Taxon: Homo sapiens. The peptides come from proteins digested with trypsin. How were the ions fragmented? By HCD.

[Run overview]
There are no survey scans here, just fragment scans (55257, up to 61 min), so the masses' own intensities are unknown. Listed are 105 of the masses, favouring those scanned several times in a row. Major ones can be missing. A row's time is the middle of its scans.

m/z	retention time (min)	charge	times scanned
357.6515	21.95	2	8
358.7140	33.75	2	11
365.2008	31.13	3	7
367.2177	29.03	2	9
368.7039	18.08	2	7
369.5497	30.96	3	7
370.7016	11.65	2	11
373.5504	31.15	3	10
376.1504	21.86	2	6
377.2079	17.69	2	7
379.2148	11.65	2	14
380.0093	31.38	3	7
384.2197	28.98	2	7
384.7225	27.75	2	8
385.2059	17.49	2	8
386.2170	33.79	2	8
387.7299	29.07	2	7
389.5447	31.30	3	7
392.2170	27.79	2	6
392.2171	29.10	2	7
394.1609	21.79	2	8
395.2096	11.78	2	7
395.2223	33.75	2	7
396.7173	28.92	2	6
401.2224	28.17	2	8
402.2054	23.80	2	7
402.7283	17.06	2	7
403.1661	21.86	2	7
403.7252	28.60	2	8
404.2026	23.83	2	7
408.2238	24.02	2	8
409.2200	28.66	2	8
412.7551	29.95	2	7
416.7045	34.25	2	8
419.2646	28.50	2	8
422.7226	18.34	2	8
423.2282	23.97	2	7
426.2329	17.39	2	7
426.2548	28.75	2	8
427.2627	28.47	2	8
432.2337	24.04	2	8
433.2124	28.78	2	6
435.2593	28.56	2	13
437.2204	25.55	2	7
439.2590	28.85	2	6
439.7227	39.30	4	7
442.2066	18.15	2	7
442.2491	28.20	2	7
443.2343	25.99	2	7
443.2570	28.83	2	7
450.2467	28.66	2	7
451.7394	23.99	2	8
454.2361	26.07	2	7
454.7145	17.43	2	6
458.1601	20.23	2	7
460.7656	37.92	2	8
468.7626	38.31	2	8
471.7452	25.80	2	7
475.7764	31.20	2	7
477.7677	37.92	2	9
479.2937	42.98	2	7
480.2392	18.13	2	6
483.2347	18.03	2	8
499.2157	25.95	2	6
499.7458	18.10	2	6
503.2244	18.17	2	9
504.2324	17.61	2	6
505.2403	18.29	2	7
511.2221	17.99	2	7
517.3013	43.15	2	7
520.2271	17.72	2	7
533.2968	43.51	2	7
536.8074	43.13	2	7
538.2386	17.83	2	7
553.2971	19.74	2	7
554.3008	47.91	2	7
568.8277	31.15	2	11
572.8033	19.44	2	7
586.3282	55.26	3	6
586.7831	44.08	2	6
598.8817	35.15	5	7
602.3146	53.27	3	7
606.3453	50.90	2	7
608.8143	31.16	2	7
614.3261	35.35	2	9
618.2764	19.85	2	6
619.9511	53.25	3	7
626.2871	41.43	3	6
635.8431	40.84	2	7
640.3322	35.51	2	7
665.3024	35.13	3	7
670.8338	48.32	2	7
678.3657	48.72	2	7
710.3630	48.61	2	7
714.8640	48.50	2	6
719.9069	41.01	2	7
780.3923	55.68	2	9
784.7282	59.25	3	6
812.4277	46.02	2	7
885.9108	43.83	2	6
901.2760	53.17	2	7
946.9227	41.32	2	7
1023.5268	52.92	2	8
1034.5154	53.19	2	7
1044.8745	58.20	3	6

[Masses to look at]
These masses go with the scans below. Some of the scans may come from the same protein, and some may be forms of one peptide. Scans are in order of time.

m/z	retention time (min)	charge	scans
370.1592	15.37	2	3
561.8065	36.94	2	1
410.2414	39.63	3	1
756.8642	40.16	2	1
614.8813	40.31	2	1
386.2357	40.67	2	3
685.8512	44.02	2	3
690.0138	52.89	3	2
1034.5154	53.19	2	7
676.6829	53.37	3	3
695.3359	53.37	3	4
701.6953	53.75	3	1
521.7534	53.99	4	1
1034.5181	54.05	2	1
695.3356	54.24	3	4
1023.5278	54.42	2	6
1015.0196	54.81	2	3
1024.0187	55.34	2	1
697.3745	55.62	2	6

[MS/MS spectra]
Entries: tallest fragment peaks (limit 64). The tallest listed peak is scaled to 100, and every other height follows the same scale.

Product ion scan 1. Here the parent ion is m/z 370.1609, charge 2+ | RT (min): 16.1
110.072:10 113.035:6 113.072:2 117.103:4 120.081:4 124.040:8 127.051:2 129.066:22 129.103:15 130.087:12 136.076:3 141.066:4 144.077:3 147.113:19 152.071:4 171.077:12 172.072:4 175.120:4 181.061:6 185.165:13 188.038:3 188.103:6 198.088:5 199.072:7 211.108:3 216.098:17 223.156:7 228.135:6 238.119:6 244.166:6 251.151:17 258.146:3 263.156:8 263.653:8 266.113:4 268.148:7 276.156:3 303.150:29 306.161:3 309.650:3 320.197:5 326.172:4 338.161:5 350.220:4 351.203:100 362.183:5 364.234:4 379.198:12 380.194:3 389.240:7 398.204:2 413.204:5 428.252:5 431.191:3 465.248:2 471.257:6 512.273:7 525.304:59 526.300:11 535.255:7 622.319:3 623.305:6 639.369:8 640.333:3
Peptide: GM[Oxidation]GSM[Oxidation]PK 90%
Assigned peaks:
y1-H2O: 129.103
y1-NH3: 130.087
b2-CH4SO: 141.066
y1: 147.113
b3-CH4SO: 198.088
y2: 244.166
parent-CH4SO 2+: 338.161
y5-CH4SO: 471.257
y5: 535.255

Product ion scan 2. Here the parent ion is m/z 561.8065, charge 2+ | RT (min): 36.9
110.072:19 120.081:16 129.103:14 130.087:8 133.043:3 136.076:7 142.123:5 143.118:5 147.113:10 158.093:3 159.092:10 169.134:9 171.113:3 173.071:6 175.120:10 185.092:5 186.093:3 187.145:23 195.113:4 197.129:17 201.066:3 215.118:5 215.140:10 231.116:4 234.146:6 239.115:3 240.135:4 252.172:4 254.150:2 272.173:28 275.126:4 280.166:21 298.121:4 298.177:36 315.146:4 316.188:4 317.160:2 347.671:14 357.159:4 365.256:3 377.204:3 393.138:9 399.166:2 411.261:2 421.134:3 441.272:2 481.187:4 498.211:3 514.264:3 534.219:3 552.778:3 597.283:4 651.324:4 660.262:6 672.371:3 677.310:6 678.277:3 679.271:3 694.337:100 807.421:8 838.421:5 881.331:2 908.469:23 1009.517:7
Peptide: ITTIPVC[Carbamidomethyl]YR 99%
Assigned peaks:
imm(C(cam)): 133.043
imm(Y): 136.076
y1-NH3: 158.093
y1: 175.120
a2: 187.145
b2-H2O: 197.129
b2: 215.140
b3-H2O: 298.177
b3: 316.188
y5 2+: 347.671
internal PVC[Carbamidomethyl]: 357.159
b4-H2O: 411.261
y3-NH3: 481.187
y3: 498.211
y4: 597.283
y5-NH3: 677.310
y5: 694.337
y6: 807.421
y7: 908.469
y8: 1009.517

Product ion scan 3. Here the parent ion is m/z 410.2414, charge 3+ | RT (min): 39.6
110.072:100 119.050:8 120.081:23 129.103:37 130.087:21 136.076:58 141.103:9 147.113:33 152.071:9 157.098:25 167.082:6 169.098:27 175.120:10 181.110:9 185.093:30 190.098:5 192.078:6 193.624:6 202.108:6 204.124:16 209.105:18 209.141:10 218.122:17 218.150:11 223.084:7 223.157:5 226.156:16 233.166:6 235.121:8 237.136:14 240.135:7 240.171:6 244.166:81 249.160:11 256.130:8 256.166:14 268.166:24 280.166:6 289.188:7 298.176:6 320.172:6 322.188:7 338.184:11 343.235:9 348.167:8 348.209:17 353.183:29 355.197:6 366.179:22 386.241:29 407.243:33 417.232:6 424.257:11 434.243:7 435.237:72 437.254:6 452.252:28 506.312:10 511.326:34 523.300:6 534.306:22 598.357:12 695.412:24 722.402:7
Peptide: PSIHVPSPAVPK 99%
Assigned peaks:
imm(H): 110.072
y1-H2O: 129.103
y1-NH3: 130.087
internal PA-CO: 141.103
y1: 147.113
a2: 157.098
b2-H2O: 167.082
internal PA: 169.098
b2: 185.093
internal HV-CO: 209.141
b4 2+: 218.122
y2-H2O: 226.156
internal HV: 237.136
y2: 244.166
internal SPA: 256.130
y5 2+: 256.166
internal PAV: 268.166
b3-H2O: 280.166
b3: 298.176
internal SIH-H2O: 320.172
internal SIH: 338.184
y3: 343.235
y7 2+: 348.209
internal PSPA: 353.183
internal SPAV: 355.197
a4: 407.243
b4: 435.237
internal SIHV: 437.254
internal PSPAV: 452.252
a5: 506.312
y5: 511.326
b5: 534.306
y6: 598.357
y7: 695.412

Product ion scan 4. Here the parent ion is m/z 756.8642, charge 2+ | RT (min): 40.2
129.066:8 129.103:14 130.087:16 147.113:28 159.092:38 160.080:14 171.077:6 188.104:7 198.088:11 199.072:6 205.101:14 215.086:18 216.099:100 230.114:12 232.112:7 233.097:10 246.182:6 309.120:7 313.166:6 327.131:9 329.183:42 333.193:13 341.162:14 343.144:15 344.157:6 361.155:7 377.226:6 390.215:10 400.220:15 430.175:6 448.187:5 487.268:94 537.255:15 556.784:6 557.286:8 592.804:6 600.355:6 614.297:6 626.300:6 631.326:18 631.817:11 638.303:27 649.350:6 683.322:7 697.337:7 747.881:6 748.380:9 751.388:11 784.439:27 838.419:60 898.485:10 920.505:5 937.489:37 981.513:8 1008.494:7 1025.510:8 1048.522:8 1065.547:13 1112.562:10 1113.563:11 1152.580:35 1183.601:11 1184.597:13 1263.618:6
Peptide: MTQSQVSITC[Carbamidomethyl]MVK 99%
Assigned peaks:
y1-H2O: 129.103
y1-NH3: 130.087
y1: 147.113
a2: 205.101
b2-H2O: 215.086
b2: 233.097
y2: 246.182
b3-H2O: 343.144
internal QSQ: 344.157
b3: 361.155
y3: 377.226
b4-H2O: 430.175
b4: 448.187
y4: 537.255
y11-H2O 2+: 631.817
y5: 638.303
y6: 751.388
y7: 838.419
y8: 937.489
y9-NH3: 1048.522
y9: 1065.547
y10: 1152.580
y11-NH3: 1263.618

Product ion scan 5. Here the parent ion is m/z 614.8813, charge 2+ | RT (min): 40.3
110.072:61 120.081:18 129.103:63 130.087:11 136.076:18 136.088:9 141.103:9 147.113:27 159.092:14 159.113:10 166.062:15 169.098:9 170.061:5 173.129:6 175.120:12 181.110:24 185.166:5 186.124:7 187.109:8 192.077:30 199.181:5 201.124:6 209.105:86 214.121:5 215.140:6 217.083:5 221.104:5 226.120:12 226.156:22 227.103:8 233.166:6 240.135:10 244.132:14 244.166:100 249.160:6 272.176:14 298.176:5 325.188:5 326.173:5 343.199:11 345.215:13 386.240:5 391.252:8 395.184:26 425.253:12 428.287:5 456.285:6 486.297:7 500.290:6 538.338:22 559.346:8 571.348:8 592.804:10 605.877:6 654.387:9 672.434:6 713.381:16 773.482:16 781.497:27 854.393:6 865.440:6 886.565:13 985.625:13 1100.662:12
Peptide: KDVLTITLTPK 99%
Assigned peaks:
y1-H2O: 129.103
y1-NH3: 130.087
y1: 147.113
b2-H2O: 226.120
y2-H2O: 226.156
b2-NH3: 227.103
b2: 244.132
y2: 244.166
b3-H2O: 325.188
b3-NH3: 326.173
b3: 343.199
y3: 345.215
b7 2+: 386.240
a4: 428.287
b4: 456.285
y5: 559.346
parent-H2O 2+: 605.877
y6: 672.434
y7: 773.482
y8: 886.565
y9: 985.625
y10: 1100.662

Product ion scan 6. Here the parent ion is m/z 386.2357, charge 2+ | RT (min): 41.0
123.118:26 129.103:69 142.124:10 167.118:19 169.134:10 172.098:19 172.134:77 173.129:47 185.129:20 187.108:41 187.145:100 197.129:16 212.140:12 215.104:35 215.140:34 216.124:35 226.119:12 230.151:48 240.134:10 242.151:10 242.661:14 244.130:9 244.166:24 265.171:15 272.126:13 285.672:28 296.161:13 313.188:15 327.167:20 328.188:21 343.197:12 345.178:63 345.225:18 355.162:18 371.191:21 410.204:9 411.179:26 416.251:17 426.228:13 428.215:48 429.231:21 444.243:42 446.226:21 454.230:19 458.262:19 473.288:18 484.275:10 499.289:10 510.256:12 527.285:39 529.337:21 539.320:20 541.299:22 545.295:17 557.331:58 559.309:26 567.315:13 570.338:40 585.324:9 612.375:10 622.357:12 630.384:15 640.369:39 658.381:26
Peptide: LVTDLT[Dehydrated]K 30%; else another sequence or form 70%
Assigned peaks:
y1-H2O: 129.103
y2-H2O: 212.140
y2: 230.151
b4: 429.231
y4: 458.262
y5-H2O: 541.299
y5: 559.309
y6-H2O: 640.369
y6: 658.381

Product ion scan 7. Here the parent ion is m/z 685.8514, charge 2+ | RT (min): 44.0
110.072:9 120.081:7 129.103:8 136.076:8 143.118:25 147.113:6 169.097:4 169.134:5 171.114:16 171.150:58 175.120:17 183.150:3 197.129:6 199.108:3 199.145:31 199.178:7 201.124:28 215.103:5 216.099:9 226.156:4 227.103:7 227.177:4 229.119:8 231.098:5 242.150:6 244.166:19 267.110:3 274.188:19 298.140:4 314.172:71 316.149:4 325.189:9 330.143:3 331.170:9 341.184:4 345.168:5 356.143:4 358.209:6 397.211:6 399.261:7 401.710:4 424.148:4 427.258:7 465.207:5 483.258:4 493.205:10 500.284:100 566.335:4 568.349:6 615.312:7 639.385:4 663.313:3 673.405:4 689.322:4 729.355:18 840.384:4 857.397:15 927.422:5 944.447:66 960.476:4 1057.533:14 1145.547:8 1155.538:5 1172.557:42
Peptide: VVDISQNDPEVR 99%
Assigned peaks:
a2: 171.150
y1: 175.120
internal PE-CO: 199.108
b2: 199.145
internal IS: 201.124
internal VD: 215.103
internal SQ: 216.099
internal PE: 227.103
internal DI: 229.119
y2: 274.188
internal DIS-H2O: 298.140
b3: 314.172
internal DIS: 316.149
internal SQN: 330.143
a4: 399.261
b4: 427.258
y4-NH3: 483.258
y4: 500.284
y5: 615.312
y6: 729.355
y7-NH3: 840.384
y8-NH3: 927.422
y8: 944.447
y9: 1057.533
y10-NH3: 1155.538
y10: 1172.557

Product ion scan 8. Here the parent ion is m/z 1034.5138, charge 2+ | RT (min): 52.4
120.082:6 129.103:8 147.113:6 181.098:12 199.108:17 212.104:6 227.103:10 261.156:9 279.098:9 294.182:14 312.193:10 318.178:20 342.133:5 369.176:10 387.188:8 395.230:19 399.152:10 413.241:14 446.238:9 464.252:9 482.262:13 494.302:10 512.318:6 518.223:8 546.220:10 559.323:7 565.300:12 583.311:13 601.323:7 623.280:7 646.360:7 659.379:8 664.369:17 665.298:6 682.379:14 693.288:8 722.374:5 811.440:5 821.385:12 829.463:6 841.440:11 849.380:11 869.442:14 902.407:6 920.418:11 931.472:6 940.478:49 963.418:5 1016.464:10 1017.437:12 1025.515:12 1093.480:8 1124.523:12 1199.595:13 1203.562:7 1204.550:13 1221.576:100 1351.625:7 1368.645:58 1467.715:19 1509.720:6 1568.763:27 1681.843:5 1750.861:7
Peptide: STPTLTVFPPSTEELQGNK and a sodium ion in place of a proton (+21.982 Da), position not fixed by the fragments 90%
Assigned peaks:
imm(F): 120.082
y1-H2O: 129.103
y1: 147.113
internal TP-H2O: 181.098
internal TP: 199.108
y2: 261.156
internal PTL-H2O: 294.182
internal PTL: 312.193
y3: 318.178
b4-H2O: 369.176
b4: 387.188
internal TPTL: 413.241
y4: 446.238
b5-H2O: 482.262
y5: 559.323
b6-H2O: 583.311
b6: 601.323
internal PTLTVF: 659.379
b7-H2O: 682.379
y7-H2O: 821.385
y17-H2O 2+: 931.472
y17 2+: 940.478
parent-H2O 2+: 1025.515
y10: 1124.523
y11-H2O: 1203.562
y11-NH3: 1204.550
y11: 1221.576
y12-NH3: 1351.625
y12: 1368.645
y13: 1467.715
b14: 1509.720
y14: 1568.763
y15: 1681.843
b16: 1750.861

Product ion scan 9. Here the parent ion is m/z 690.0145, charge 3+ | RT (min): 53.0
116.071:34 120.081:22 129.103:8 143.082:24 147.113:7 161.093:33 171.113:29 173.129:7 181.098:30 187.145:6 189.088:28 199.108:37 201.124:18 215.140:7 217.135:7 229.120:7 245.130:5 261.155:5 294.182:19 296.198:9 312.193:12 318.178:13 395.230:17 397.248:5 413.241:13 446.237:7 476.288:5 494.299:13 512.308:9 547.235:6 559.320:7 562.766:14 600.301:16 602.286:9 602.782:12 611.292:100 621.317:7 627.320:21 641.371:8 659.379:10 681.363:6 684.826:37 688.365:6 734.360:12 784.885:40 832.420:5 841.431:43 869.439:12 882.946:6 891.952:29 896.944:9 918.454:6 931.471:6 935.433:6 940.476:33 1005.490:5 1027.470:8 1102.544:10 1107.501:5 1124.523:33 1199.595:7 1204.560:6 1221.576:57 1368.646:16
The same neutral mass as scan 8, in a different charge state. Shared peaks include scan 8's y2, y3, y4, y5, y10, y11, y12 and y17 2+.
Peptide: STPTLTVFPPSTEELQGNK with a sodium ion in place of a proton (+21.982 Da) (unlocalised) 90%
Assigned peaks:
imm(F): 120.081
y1-H2O: 129.103
y1: 147.113
a2: 161.093
internal TP-CO: 171.113
internal TV-CO: 173.129
internal TP-H2O: 181.098
internal TL-CO: 187.145
b2: 189.088
internal TP: 199.108
internal TV: 201.124
internal TL: 215.140
internal FP-CO: 217.135
internal FP: 245.130
y2: 261.155
internal PTL-H2O: 294.182
internal PTL: 312.193
y3: 318.178
internal TPTL: 413.241
y4: 446.237
internal PTLTV: 512.308
y5: 559.320
y10 2+: 562.766
y11-H2O 2+: 602.286
y11-NH3 2+: 602.782
y11 2+: 611.292
y17 3+: 627.320
internal PTLTVF: 659.379
y12 2+: 684.826
y6: 688.365
y13 2+: 734.360
y14 2+: 784.885
y15-H2O 2+: 832.420
y15 2+: 841.431
y16-H2O 2+: 882.946
y16 2+: 891.952
y17-H2O 2+: 931.471
y17 2+: 940.476
y9: 1027.470
y10-NH3: 1107.501
y10: 1124.523
y11-NH3: 1204.560
y11: 1221.576
y12: 1368.646

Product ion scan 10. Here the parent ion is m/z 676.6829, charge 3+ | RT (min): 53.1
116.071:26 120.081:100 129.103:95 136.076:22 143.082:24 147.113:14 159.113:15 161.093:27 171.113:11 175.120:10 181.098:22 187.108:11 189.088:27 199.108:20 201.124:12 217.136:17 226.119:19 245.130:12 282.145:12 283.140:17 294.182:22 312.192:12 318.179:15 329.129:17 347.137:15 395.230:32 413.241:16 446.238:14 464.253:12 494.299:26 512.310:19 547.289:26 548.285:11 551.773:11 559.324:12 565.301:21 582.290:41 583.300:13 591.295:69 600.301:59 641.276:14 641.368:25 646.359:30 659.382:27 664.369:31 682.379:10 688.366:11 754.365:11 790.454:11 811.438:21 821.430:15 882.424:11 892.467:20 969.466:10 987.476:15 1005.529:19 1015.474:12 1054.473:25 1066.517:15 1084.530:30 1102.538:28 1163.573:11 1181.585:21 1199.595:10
Peptide: no reliable match

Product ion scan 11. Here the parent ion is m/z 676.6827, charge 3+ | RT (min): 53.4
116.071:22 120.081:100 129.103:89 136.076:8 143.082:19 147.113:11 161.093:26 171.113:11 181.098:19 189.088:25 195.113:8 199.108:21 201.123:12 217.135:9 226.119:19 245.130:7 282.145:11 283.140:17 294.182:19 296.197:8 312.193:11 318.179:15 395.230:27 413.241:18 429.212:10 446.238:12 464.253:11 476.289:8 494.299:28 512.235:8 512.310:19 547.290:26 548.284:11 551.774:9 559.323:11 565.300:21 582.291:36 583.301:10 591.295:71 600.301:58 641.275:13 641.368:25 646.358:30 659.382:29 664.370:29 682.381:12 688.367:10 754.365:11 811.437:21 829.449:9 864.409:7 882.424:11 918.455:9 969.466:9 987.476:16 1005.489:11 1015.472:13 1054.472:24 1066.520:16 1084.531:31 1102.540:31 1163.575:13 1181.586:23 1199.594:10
Relative to scan 8, this peptide measures about 39.99 Da lighter. Shared peaks include scan 8's y1, y3, y4 and y5.
Peptide: STPT[Dehydrated]LTVFPPSTEELQGNK 70%; else S[Dehydrated]TPTLTVFPPSTEELQGNK 5%; else another sequence or form 25%
The site of the modification is ambiguous.
Assigned peaks (best match):
imm(F): 120.081
y1-H2O: 129.103
y1: 147.113
a2: 161.093
internal TP-CO: 171.113
internal PT[Dehydrated]: 181.098
b2: 189.088
internal PP: 195.113
internal TP: 199.108
internal TV: 201.123
internal FP-CO: 217.135
internal FP: 245.130
internal TPT[Dehydrated]: 282.145
internal PT[Dehydrated]L: 294.182
y3: 318.179
internal TPT[Dehydrated]L: 395.230
y4-NH3: 429.212
y4: 446.238
b5-H2O: 464.253
internal PT[Dehydrated]LTV: 494.299
internal PPSTE: 512.235
y10 2+: 551.774
y5: 559.323
b6-H2O: 565.300
y11-H2O 2+: 591.295
y11 2+: 600.301
internal PPSTEE: 641.275
internal PT[Dehydrated]LTVF: 641.368
b7-H2O: 664.370
b7: 682.381
y6: 688.367
b8-H2O: 811.437
b8: 829.449
y8: 918.455
y9-H2O: 987.476
y9: 1005.489
y10-H2O: 1084.531
y10: 1102.540
y11-H2O: 1181.586
y11: 1199.594

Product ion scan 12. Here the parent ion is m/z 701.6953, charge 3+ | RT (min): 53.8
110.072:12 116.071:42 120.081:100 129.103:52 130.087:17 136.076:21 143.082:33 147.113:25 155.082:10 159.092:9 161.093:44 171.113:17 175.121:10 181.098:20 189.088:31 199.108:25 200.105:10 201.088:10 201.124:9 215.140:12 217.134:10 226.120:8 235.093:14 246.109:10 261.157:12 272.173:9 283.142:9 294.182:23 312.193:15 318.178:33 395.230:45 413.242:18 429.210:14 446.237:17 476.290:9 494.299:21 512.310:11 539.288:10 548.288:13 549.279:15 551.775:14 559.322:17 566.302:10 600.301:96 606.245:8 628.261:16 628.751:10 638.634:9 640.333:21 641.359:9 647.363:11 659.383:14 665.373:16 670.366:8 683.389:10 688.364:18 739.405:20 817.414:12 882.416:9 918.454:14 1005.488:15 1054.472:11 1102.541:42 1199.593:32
Relative to scan 9, this peptide measures about 35.04 Da heavier. Recurring here: that scan's y1, y2, y3, y4, y5 and y6.
Peptide: [Carbamidomethyl]-STPTLTVFPPSTEELQGNK 65%; else another sequence or form 35%
Assigned peaks:
imm(F): 120.081
y1-H2O: 129.103
y1-NH3: 130.087
y1: 147.113
internal ST-CO: 161.093
internal TP-CO: 171.113
internal TP-H2O: 181.098
internal ST: 189.088
internal TP: 199.108
internal TV: 201.124
internal TL: 215.140
b2: 246.109
y2: 261.157
internal PTL-H2O: 294.182
internal PTL: 312.193
y3: 318.178
internal TPTL: 413.242
y4-NH3: 429.210
y4: 446.237
internal PTLTV: 512.310
b5-H2O: 539.288
y10 2+: 551.775
y5: 559.322
y11 2+: 600.301
b6-H2O: 640.333
internal PTLTVF: 659.383
y6: 688.364
b7-H2O: 739.405
y7: 817.414
y8: 918.454
y9: 1005.488
y10: 1102.541
y11: 1199.593

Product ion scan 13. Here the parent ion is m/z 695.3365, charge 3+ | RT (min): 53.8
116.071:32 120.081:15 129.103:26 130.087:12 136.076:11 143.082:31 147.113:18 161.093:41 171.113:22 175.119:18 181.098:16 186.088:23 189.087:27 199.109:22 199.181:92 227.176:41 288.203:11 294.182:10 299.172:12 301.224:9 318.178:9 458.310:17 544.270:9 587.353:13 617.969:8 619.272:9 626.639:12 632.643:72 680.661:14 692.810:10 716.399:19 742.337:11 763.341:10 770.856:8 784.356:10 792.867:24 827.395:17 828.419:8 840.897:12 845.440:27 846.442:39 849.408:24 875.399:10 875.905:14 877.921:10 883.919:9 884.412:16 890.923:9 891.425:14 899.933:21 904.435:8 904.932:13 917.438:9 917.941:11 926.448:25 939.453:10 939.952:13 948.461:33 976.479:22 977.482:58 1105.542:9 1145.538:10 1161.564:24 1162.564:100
Against scan 9, the neutral mass is about 15.97 Da heavier. Shared peaks include scan 9's b2, y1 and y3. Moved by the same mass, divided by the ion's charge: scan 9's y11 2+ to 619.272, y12 2+ to 692.810, y13 2+ to 742.337, y14 2+ to 792.867, y15 2+ to 849.408.
Peptide: STPTLTVFPPSTEELQGNK plus a calcium ion in place of two protons (+37.947 Da), site not determined 90%
Assigned peaks:
imm(F): 120.081
y1-H2O: 129.103
y1-NH3: 130.087
y1: 147.113
a2: 161.093
b2: 189.087
internal LQG: 299.172
y3: 318.178
y11 2+: 619.272
y17 3+: 632.643
y12 2+: 692.810
y13 2+: 742.337
y14-NH3 2+: 784.356
y14 2+: 792.867
y15-NH3 2+: 840.897
y15 2+: 849.408
y16-H2O 2+: 890.923
y16-NH3 2+: 891.425
y16 2+: 899.933
y17-H2O 2+: 939.453
y17-NH3 2+: 939.952
y17 2+: 948.461

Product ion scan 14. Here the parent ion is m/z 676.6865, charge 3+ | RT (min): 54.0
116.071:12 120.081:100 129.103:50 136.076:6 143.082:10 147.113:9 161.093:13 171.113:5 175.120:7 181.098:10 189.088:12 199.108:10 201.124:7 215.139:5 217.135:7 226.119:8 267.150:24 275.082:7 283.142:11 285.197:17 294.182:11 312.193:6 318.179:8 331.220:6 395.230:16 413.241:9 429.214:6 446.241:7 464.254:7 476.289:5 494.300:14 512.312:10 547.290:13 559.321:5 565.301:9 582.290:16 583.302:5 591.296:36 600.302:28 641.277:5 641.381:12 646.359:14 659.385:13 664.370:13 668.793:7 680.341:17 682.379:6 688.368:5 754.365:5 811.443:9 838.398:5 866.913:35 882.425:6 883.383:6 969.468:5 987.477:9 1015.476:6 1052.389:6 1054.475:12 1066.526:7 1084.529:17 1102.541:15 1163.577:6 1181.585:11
Compared with scan 8, the neutral mass is about 39.98 Da lighter. Recurring here: scan 8's y1, y3, y4 and y5.
Peptide: STPT[Dehydrated]LTVFPPSTEELQGNK 65%; else STPTLT[Dehydrated]VFPPSTEELQGNK 5%; else another sequence or form 30%
The site of the modification is ambiguous.
Assigned peaks (best match):
imm(F): 120.081
y1-H2O: 129.103
y1: 147.113
a2: 161.093
internal TP-CO: 171.113
internal PT[Dehydrated]: 181.098
b2: 189.088
internal TP: 199.108
internal TV: 201.124
internal LT: 215.139
internal PT[Dehydrated]L: 294.182
y3: 318.179
internal TPT[Dehydrated]L: 395.230
y4-NH3: 429.214
y4: 446.241
b5-H2O: 464.254
internal PT[Dehydrated]LTV: 494.300
y5: 559.321
b6-H2O: 565.301
y11-H2O 2+: 591.296
y11 2+: 600.302
internal PPSTEE: 641.277
b7-H2O: 664.370
b7: 682.379
y6: 688.368
b8-H2O: 811.443
y9-H2O: 987.477
y10-H2O: 1084.529
y10: 1102.541
y11-H2O: 1181.585

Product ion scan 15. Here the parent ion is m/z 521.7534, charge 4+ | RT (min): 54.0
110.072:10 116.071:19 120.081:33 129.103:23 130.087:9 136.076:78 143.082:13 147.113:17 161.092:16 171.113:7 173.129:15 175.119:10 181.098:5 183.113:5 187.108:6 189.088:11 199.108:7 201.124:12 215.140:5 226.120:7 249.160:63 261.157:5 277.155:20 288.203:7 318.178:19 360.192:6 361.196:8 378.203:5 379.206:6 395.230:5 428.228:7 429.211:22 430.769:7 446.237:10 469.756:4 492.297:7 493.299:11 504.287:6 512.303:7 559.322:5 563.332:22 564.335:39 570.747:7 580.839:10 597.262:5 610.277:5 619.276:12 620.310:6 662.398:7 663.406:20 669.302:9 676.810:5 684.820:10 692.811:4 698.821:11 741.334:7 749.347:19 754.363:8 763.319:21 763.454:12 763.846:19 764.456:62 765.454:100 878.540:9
Same neutral mass as scan 13, at another charge and at about the same time. Recurring here: that scan's b2, y1, y3, y11 2+ and y12 2+.
Peptide: STPTLTVFPPSTEELQGNK plus a calcium ion in place of two protons (+37.947 Da), site not determined 90%
Assigned peaks:
imm(F): 120.081
y1-H2O: 129.103
y1-NH3: 130.087
y1: 147.113
a2: 161.092
b2: 189.088
y2: 261.157
y3: 318.178
y4-H2O: 428.228
y4-NH3: 429.211
y4: 446.237
y5: 559.322
y10 2+: 570.747
y11 2+: 619.276
y12 2+: 692.811

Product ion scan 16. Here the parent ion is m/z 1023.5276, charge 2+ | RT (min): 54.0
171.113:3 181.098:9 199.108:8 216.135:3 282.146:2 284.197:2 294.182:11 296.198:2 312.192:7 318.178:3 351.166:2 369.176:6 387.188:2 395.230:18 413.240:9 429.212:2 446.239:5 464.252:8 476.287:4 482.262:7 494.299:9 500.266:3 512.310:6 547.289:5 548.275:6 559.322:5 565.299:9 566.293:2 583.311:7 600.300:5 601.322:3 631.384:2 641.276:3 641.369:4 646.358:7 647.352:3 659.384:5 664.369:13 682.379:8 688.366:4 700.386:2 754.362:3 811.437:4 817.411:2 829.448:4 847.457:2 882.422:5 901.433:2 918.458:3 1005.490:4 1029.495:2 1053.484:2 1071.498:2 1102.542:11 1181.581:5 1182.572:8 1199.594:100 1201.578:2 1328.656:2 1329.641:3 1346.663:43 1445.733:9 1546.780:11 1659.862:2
Compared with scan 8, the neutral mass is about 21.97 Da lighter. The peaks in common include scan 8's b4, b6, y3, y4 and y5. Shifted by that mass: scan 8's y10 to 1102.542, y11 to 1199.594, y12 to 1346.663, y13 to 1445.733, y14 to 1546.780.
Peptide: STPTLTVFPPSTEELQGNK 99%
Assigned peaks:
internal TP-CO: 171.113
internal TP-H2O: 181.098
internal TP: 199.108
internal PPS: 282.146
internal PTL-H2O: 294.182
internal PTL: 312.192
y3: 318.178
b4-H2O: 369.176
b4: 387.188
internal TPTL: 413.240
y4-NH3: 429.212
y4: 446.239
b5-H2O: 482.262
internal PTLTV: 512.310
y5: 559.322
b6-H2O: 583.311
y11 2+: 600.300
b6: 601.322
internal PPSTEE: 641.276
b7-H2O: 682.379
y6: 688.366
b7: 700.386
y7: 817.411
b8-H2O: 829.448
b8: 847.457
y8-NH3: 901.433
y8: 918.458
y9: 1005.490
y10: 1102.542
y11-H2O: 1181.581
y11-NH3: 1182.572
y11: 1199.594
y12-H2O: 1328.656
y12-NH3: 1329.641
y12: 1346.663
y13: 1445.733
y14: 1546.780
y15: 1659.862

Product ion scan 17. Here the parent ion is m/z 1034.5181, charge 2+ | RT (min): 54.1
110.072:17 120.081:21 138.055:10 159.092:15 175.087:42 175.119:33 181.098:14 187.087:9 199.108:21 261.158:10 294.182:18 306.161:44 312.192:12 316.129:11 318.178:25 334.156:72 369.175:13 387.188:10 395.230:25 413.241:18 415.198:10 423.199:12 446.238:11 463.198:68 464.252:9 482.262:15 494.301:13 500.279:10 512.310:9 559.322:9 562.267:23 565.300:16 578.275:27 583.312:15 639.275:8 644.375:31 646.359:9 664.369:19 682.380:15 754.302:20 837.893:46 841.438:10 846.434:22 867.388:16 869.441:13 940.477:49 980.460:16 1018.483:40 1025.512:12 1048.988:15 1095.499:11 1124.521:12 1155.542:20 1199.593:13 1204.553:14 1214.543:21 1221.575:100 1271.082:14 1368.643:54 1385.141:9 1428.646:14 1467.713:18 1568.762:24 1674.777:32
Same neutral mass as scan 9, in a different charge state. A modification may sit on another residue here, which would move the fragments between the two sites. The peaks in common include that scan's y2, y3, y4, y5, y10, y11, y12 and y17 2+.
Peptide: STPTLTVFPPSTEELQGNK, carrying a sodium ion in place of a proton (+21.982 Da) at an undetermined site 90%
Assigned peaks:
imm(F): 120.081
y2: 261.158
internal PTL-H2O: 294.182
internal PTL: 312.192
y3: 318.178
b4-H2O: 369.175
b4: 387.188
internal TPTL: 413.241
y4: 446.238
b5-H2O: 482.262
b5: 500.279
internal PTLTV: 512.310
y5: 559.322
b6-H2O: 583.312
b7-H2O: 682.380
y17 2+: 940.477
parent-H2O 2+: 1025.512
y10: 1124.521
y11-NH3: 1204.553
y11: 1221.575
y12: 1368.643
y13: 1467.713
y14: 1568.762

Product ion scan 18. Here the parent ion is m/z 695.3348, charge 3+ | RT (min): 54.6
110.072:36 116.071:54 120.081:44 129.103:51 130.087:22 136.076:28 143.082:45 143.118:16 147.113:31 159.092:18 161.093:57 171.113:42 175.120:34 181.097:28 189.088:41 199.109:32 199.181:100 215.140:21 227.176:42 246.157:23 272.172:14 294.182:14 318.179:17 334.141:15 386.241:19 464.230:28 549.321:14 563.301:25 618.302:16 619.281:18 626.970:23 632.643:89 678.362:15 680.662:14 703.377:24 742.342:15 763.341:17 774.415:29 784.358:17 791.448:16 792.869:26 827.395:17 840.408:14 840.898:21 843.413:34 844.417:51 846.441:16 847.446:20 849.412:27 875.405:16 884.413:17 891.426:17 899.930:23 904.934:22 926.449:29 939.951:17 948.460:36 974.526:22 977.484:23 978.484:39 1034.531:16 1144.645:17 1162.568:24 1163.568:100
Peptide: STPTLTVFPPSTEELQGNK and a calcium ion in place of two protons (+37.947 Da), position not fixed by the fragments 40%; else another sequence or form 60%
Assigned peaks:
imm(F): 120.081
y1-H2O: 129.103
y1-NH3: 130.087
y1: 147.113
a2: 161.093
b2: 189.088
y3: 318.179
y11 2+: 619.281
y17 3+: 632.643
y13 2+: 742.342
y14-NH3 2+: 784.358
y14 2+: 792.869
y15-H2O 2+: 840.408
y15-NH3 2+: 840.898
y15 2+: 849.412
y16-NH3 2+: 891.426
y16 2+: 899.930
y17-NH3 2+: 939.951
y17 2+: 948.460

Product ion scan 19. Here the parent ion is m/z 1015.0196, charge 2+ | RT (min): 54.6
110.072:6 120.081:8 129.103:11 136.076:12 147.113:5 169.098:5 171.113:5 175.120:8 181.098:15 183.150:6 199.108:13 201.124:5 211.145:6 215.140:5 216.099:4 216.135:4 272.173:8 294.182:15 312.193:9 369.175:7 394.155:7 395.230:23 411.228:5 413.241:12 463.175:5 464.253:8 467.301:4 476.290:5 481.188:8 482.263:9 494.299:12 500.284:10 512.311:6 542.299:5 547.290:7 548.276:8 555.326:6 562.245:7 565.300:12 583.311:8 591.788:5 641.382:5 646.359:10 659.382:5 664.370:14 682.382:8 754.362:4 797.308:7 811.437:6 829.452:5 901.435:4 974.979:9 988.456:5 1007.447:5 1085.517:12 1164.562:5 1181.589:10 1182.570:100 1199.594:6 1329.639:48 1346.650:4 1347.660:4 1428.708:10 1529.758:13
Peptide: unknown

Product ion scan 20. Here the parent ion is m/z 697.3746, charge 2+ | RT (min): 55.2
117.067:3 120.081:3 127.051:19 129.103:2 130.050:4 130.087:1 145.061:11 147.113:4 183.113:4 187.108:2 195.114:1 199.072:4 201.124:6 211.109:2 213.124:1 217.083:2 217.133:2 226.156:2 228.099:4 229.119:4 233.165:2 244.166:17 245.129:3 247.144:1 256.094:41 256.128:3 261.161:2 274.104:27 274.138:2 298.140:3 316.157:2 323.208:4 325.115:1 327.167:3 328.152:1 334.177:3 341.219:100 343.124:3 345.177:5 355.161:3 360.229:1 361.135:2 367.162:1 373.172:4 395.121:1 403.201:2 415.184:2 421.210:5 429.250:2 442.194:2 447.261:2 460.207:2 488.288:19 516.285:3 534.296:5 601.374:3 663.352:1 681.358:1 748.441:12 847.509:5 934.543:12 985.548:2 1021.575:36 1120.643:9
Peptide: GSEVSSVFIFPPK 99%
Assigned peaks:
a2: 117.067
imm(F): 120.081
b2-H2O: 127.051
y1-H2O: 129.103
y1-NH3: 130.087
b2: 145.061
y1: 147.113
internal VS: 187.108
internal PP: 195.114
internal SE-H2O: 199.072
internal EV-CO: 201.124
internal EV-H2O: 211.109
internal SE: 217.083
internal FP-CO: 217.133
y2-H2O: 226.156
internal EV: 229.119
internal FI-CO: 233.165
y2: 244.166
internal FP: 245.129
internal VF: 247.144
b3-H2O: 256.094
internal VSS-H2O: 256.128
internal FI: 261.161
b3: 274.104
internal VSS: 274.138
y3-H2O: 323.208
internal SVF: 334.177
y3: 341.219
a4: 345.177
b4-H2O: 355.161
internal VFI: 360.229
b4: 373.172
internal SSVF: 421.210
b5-H2O: 442.194
internal SVFI: 447.261
b5: 460.207
y4: 488.288
y5: 601.374
y6: 748.441
y7: 847.509
y8: 934.543
y9: 1021.575
y10: 1120.643

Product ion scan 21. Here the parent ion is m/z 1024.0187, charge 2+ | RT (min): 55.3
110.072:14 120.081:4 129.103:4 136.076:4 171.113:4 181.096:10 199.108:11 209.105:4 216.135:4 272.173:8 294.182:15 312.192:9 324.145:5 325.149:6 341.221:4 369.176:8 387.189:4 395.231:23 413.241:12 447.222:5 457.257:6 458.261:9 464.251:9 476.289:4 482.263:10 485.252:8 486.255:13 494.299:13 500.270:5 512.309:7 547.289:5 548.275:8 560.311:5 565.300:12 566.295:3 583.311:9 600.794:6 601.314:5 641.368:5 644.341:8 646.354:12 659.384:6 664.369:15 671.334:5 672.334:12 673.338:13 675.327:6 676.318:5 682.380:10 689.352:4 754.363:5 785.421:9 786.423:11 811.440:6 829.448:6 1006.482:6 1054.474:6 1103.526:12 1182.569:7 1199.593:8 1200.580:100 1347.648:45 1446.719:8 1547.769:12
Compared with scan 16, the neutral mass is about 0.98 Da heavier. The peaks in common include scan 16's b4. Moved by the same mass: that scan's y4 to 447.222, y5 to 560.311, y6 to 689.352, y9 to 1006.482, y10 to 1103.526.
Peptide: STPTLTVFPPSTEELQGN[Deamidated]K 65%; else STPTLTVFPPSTEELQ[Deamidated]GNK 30%
The site of the modification is ambiguous.
Assigned peaks (best match):
imm(F): 120.081
y1-H2O: 129.103
internal TP-CO: 171.113
internal TP: 199.108
internal PTL-H2O: 294.182
internal PTL: 312.192
b4-H2O: 369.176
b4: 387.189
internal TPTL: 413.241
y4: 447.222
b5-H2O: 482.263
b5: 500.270
internal PTLTV: 512.309
y5: 560.311
b6-H2O: 583.311
y11 2+: 600.794
internal PTLTVF: 659.384
y6-H2O: 671.334
b7-H2O: 682.380
y6: 689.352
b8-H2O: 829.448
y9: 1006.482
y10: 1103.526
y11-H2O: 1182.569
y11: 1200.580
y12: 1347.648
y13: 1446.719
y14: 1547.769

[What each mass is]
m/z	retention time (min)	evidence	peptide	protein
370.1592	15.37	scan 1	GM[Oxidation]GSM[Oxidation]PK	CORO1B
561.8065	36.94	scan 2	ITTIPVC[Carbamidomethyl]YR	LRCH3
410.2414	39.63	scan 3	PSIHVPSPAVPK	LRCH3
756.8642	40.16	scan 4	MTQSQVSITC[Carbamidomethyl]MVK	-
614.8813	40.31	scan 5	KDVLTITLTPK	-
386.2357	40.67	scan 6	LVTDLT[Dehydrated]K (only a guess)	ALB of Bos taurus, a contaminant, if the peptide is right
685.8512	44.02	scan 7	VVDISQNDPEVR	-
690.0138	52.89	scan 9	STPTLTVFPPSTEELQGNK + a sodium ion in place of a proton (+21.982 Da) (site open)	-
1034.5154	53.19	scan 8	STPTLTVFPPSTEELQGNK + a sodium ion in place of a proton (+21.982 Da) (site open)	-
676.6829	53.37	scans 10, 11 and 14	STPT[Dehydrated]LTVFPPSTEELQGNK (uncertain)	-
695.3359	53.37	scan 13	STPTLTVFPPSTEELQGNK plus a calcium ion in place of two protons (+37.947 Da), site not determined	-
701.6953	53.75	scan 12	[Carbamidomethyl]-STPTLTVFPPSTEELQGNK (uncertain)	-
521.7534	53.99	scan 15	STPTLTVFPPSTEELQGNK and a calcium ion in place of two protons (+37.947 Da), position not fixed by the fragments	-
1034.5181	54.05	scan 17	STPTLTVFPPSTEELQGNK, carrying a sodium ion in place of a proton (+21.982 Da) at an undetermined site	-
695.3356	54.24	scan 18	STPTLTVFPPSTEELQGNK + a calcium ion in place of two protons (+37.947 Da) (site open) (only a guess)	-
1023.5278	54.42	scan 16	STPTLTVFPPSTEELQGNK	-
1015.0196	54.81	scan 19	no label	-
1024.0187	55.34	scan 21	STPTLTVFPPSTEELQGN[Deamidated]K (site uncertain)	-
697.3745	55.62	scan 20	GSEVSSVFIFPPK	-

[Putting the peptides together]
- Scans 2 and 3: 2 peptides of DISP complex protein LRCH3 (LRCH3, Q96II8). These scans cover residues 230-238 and 701-712 of its 777 residues.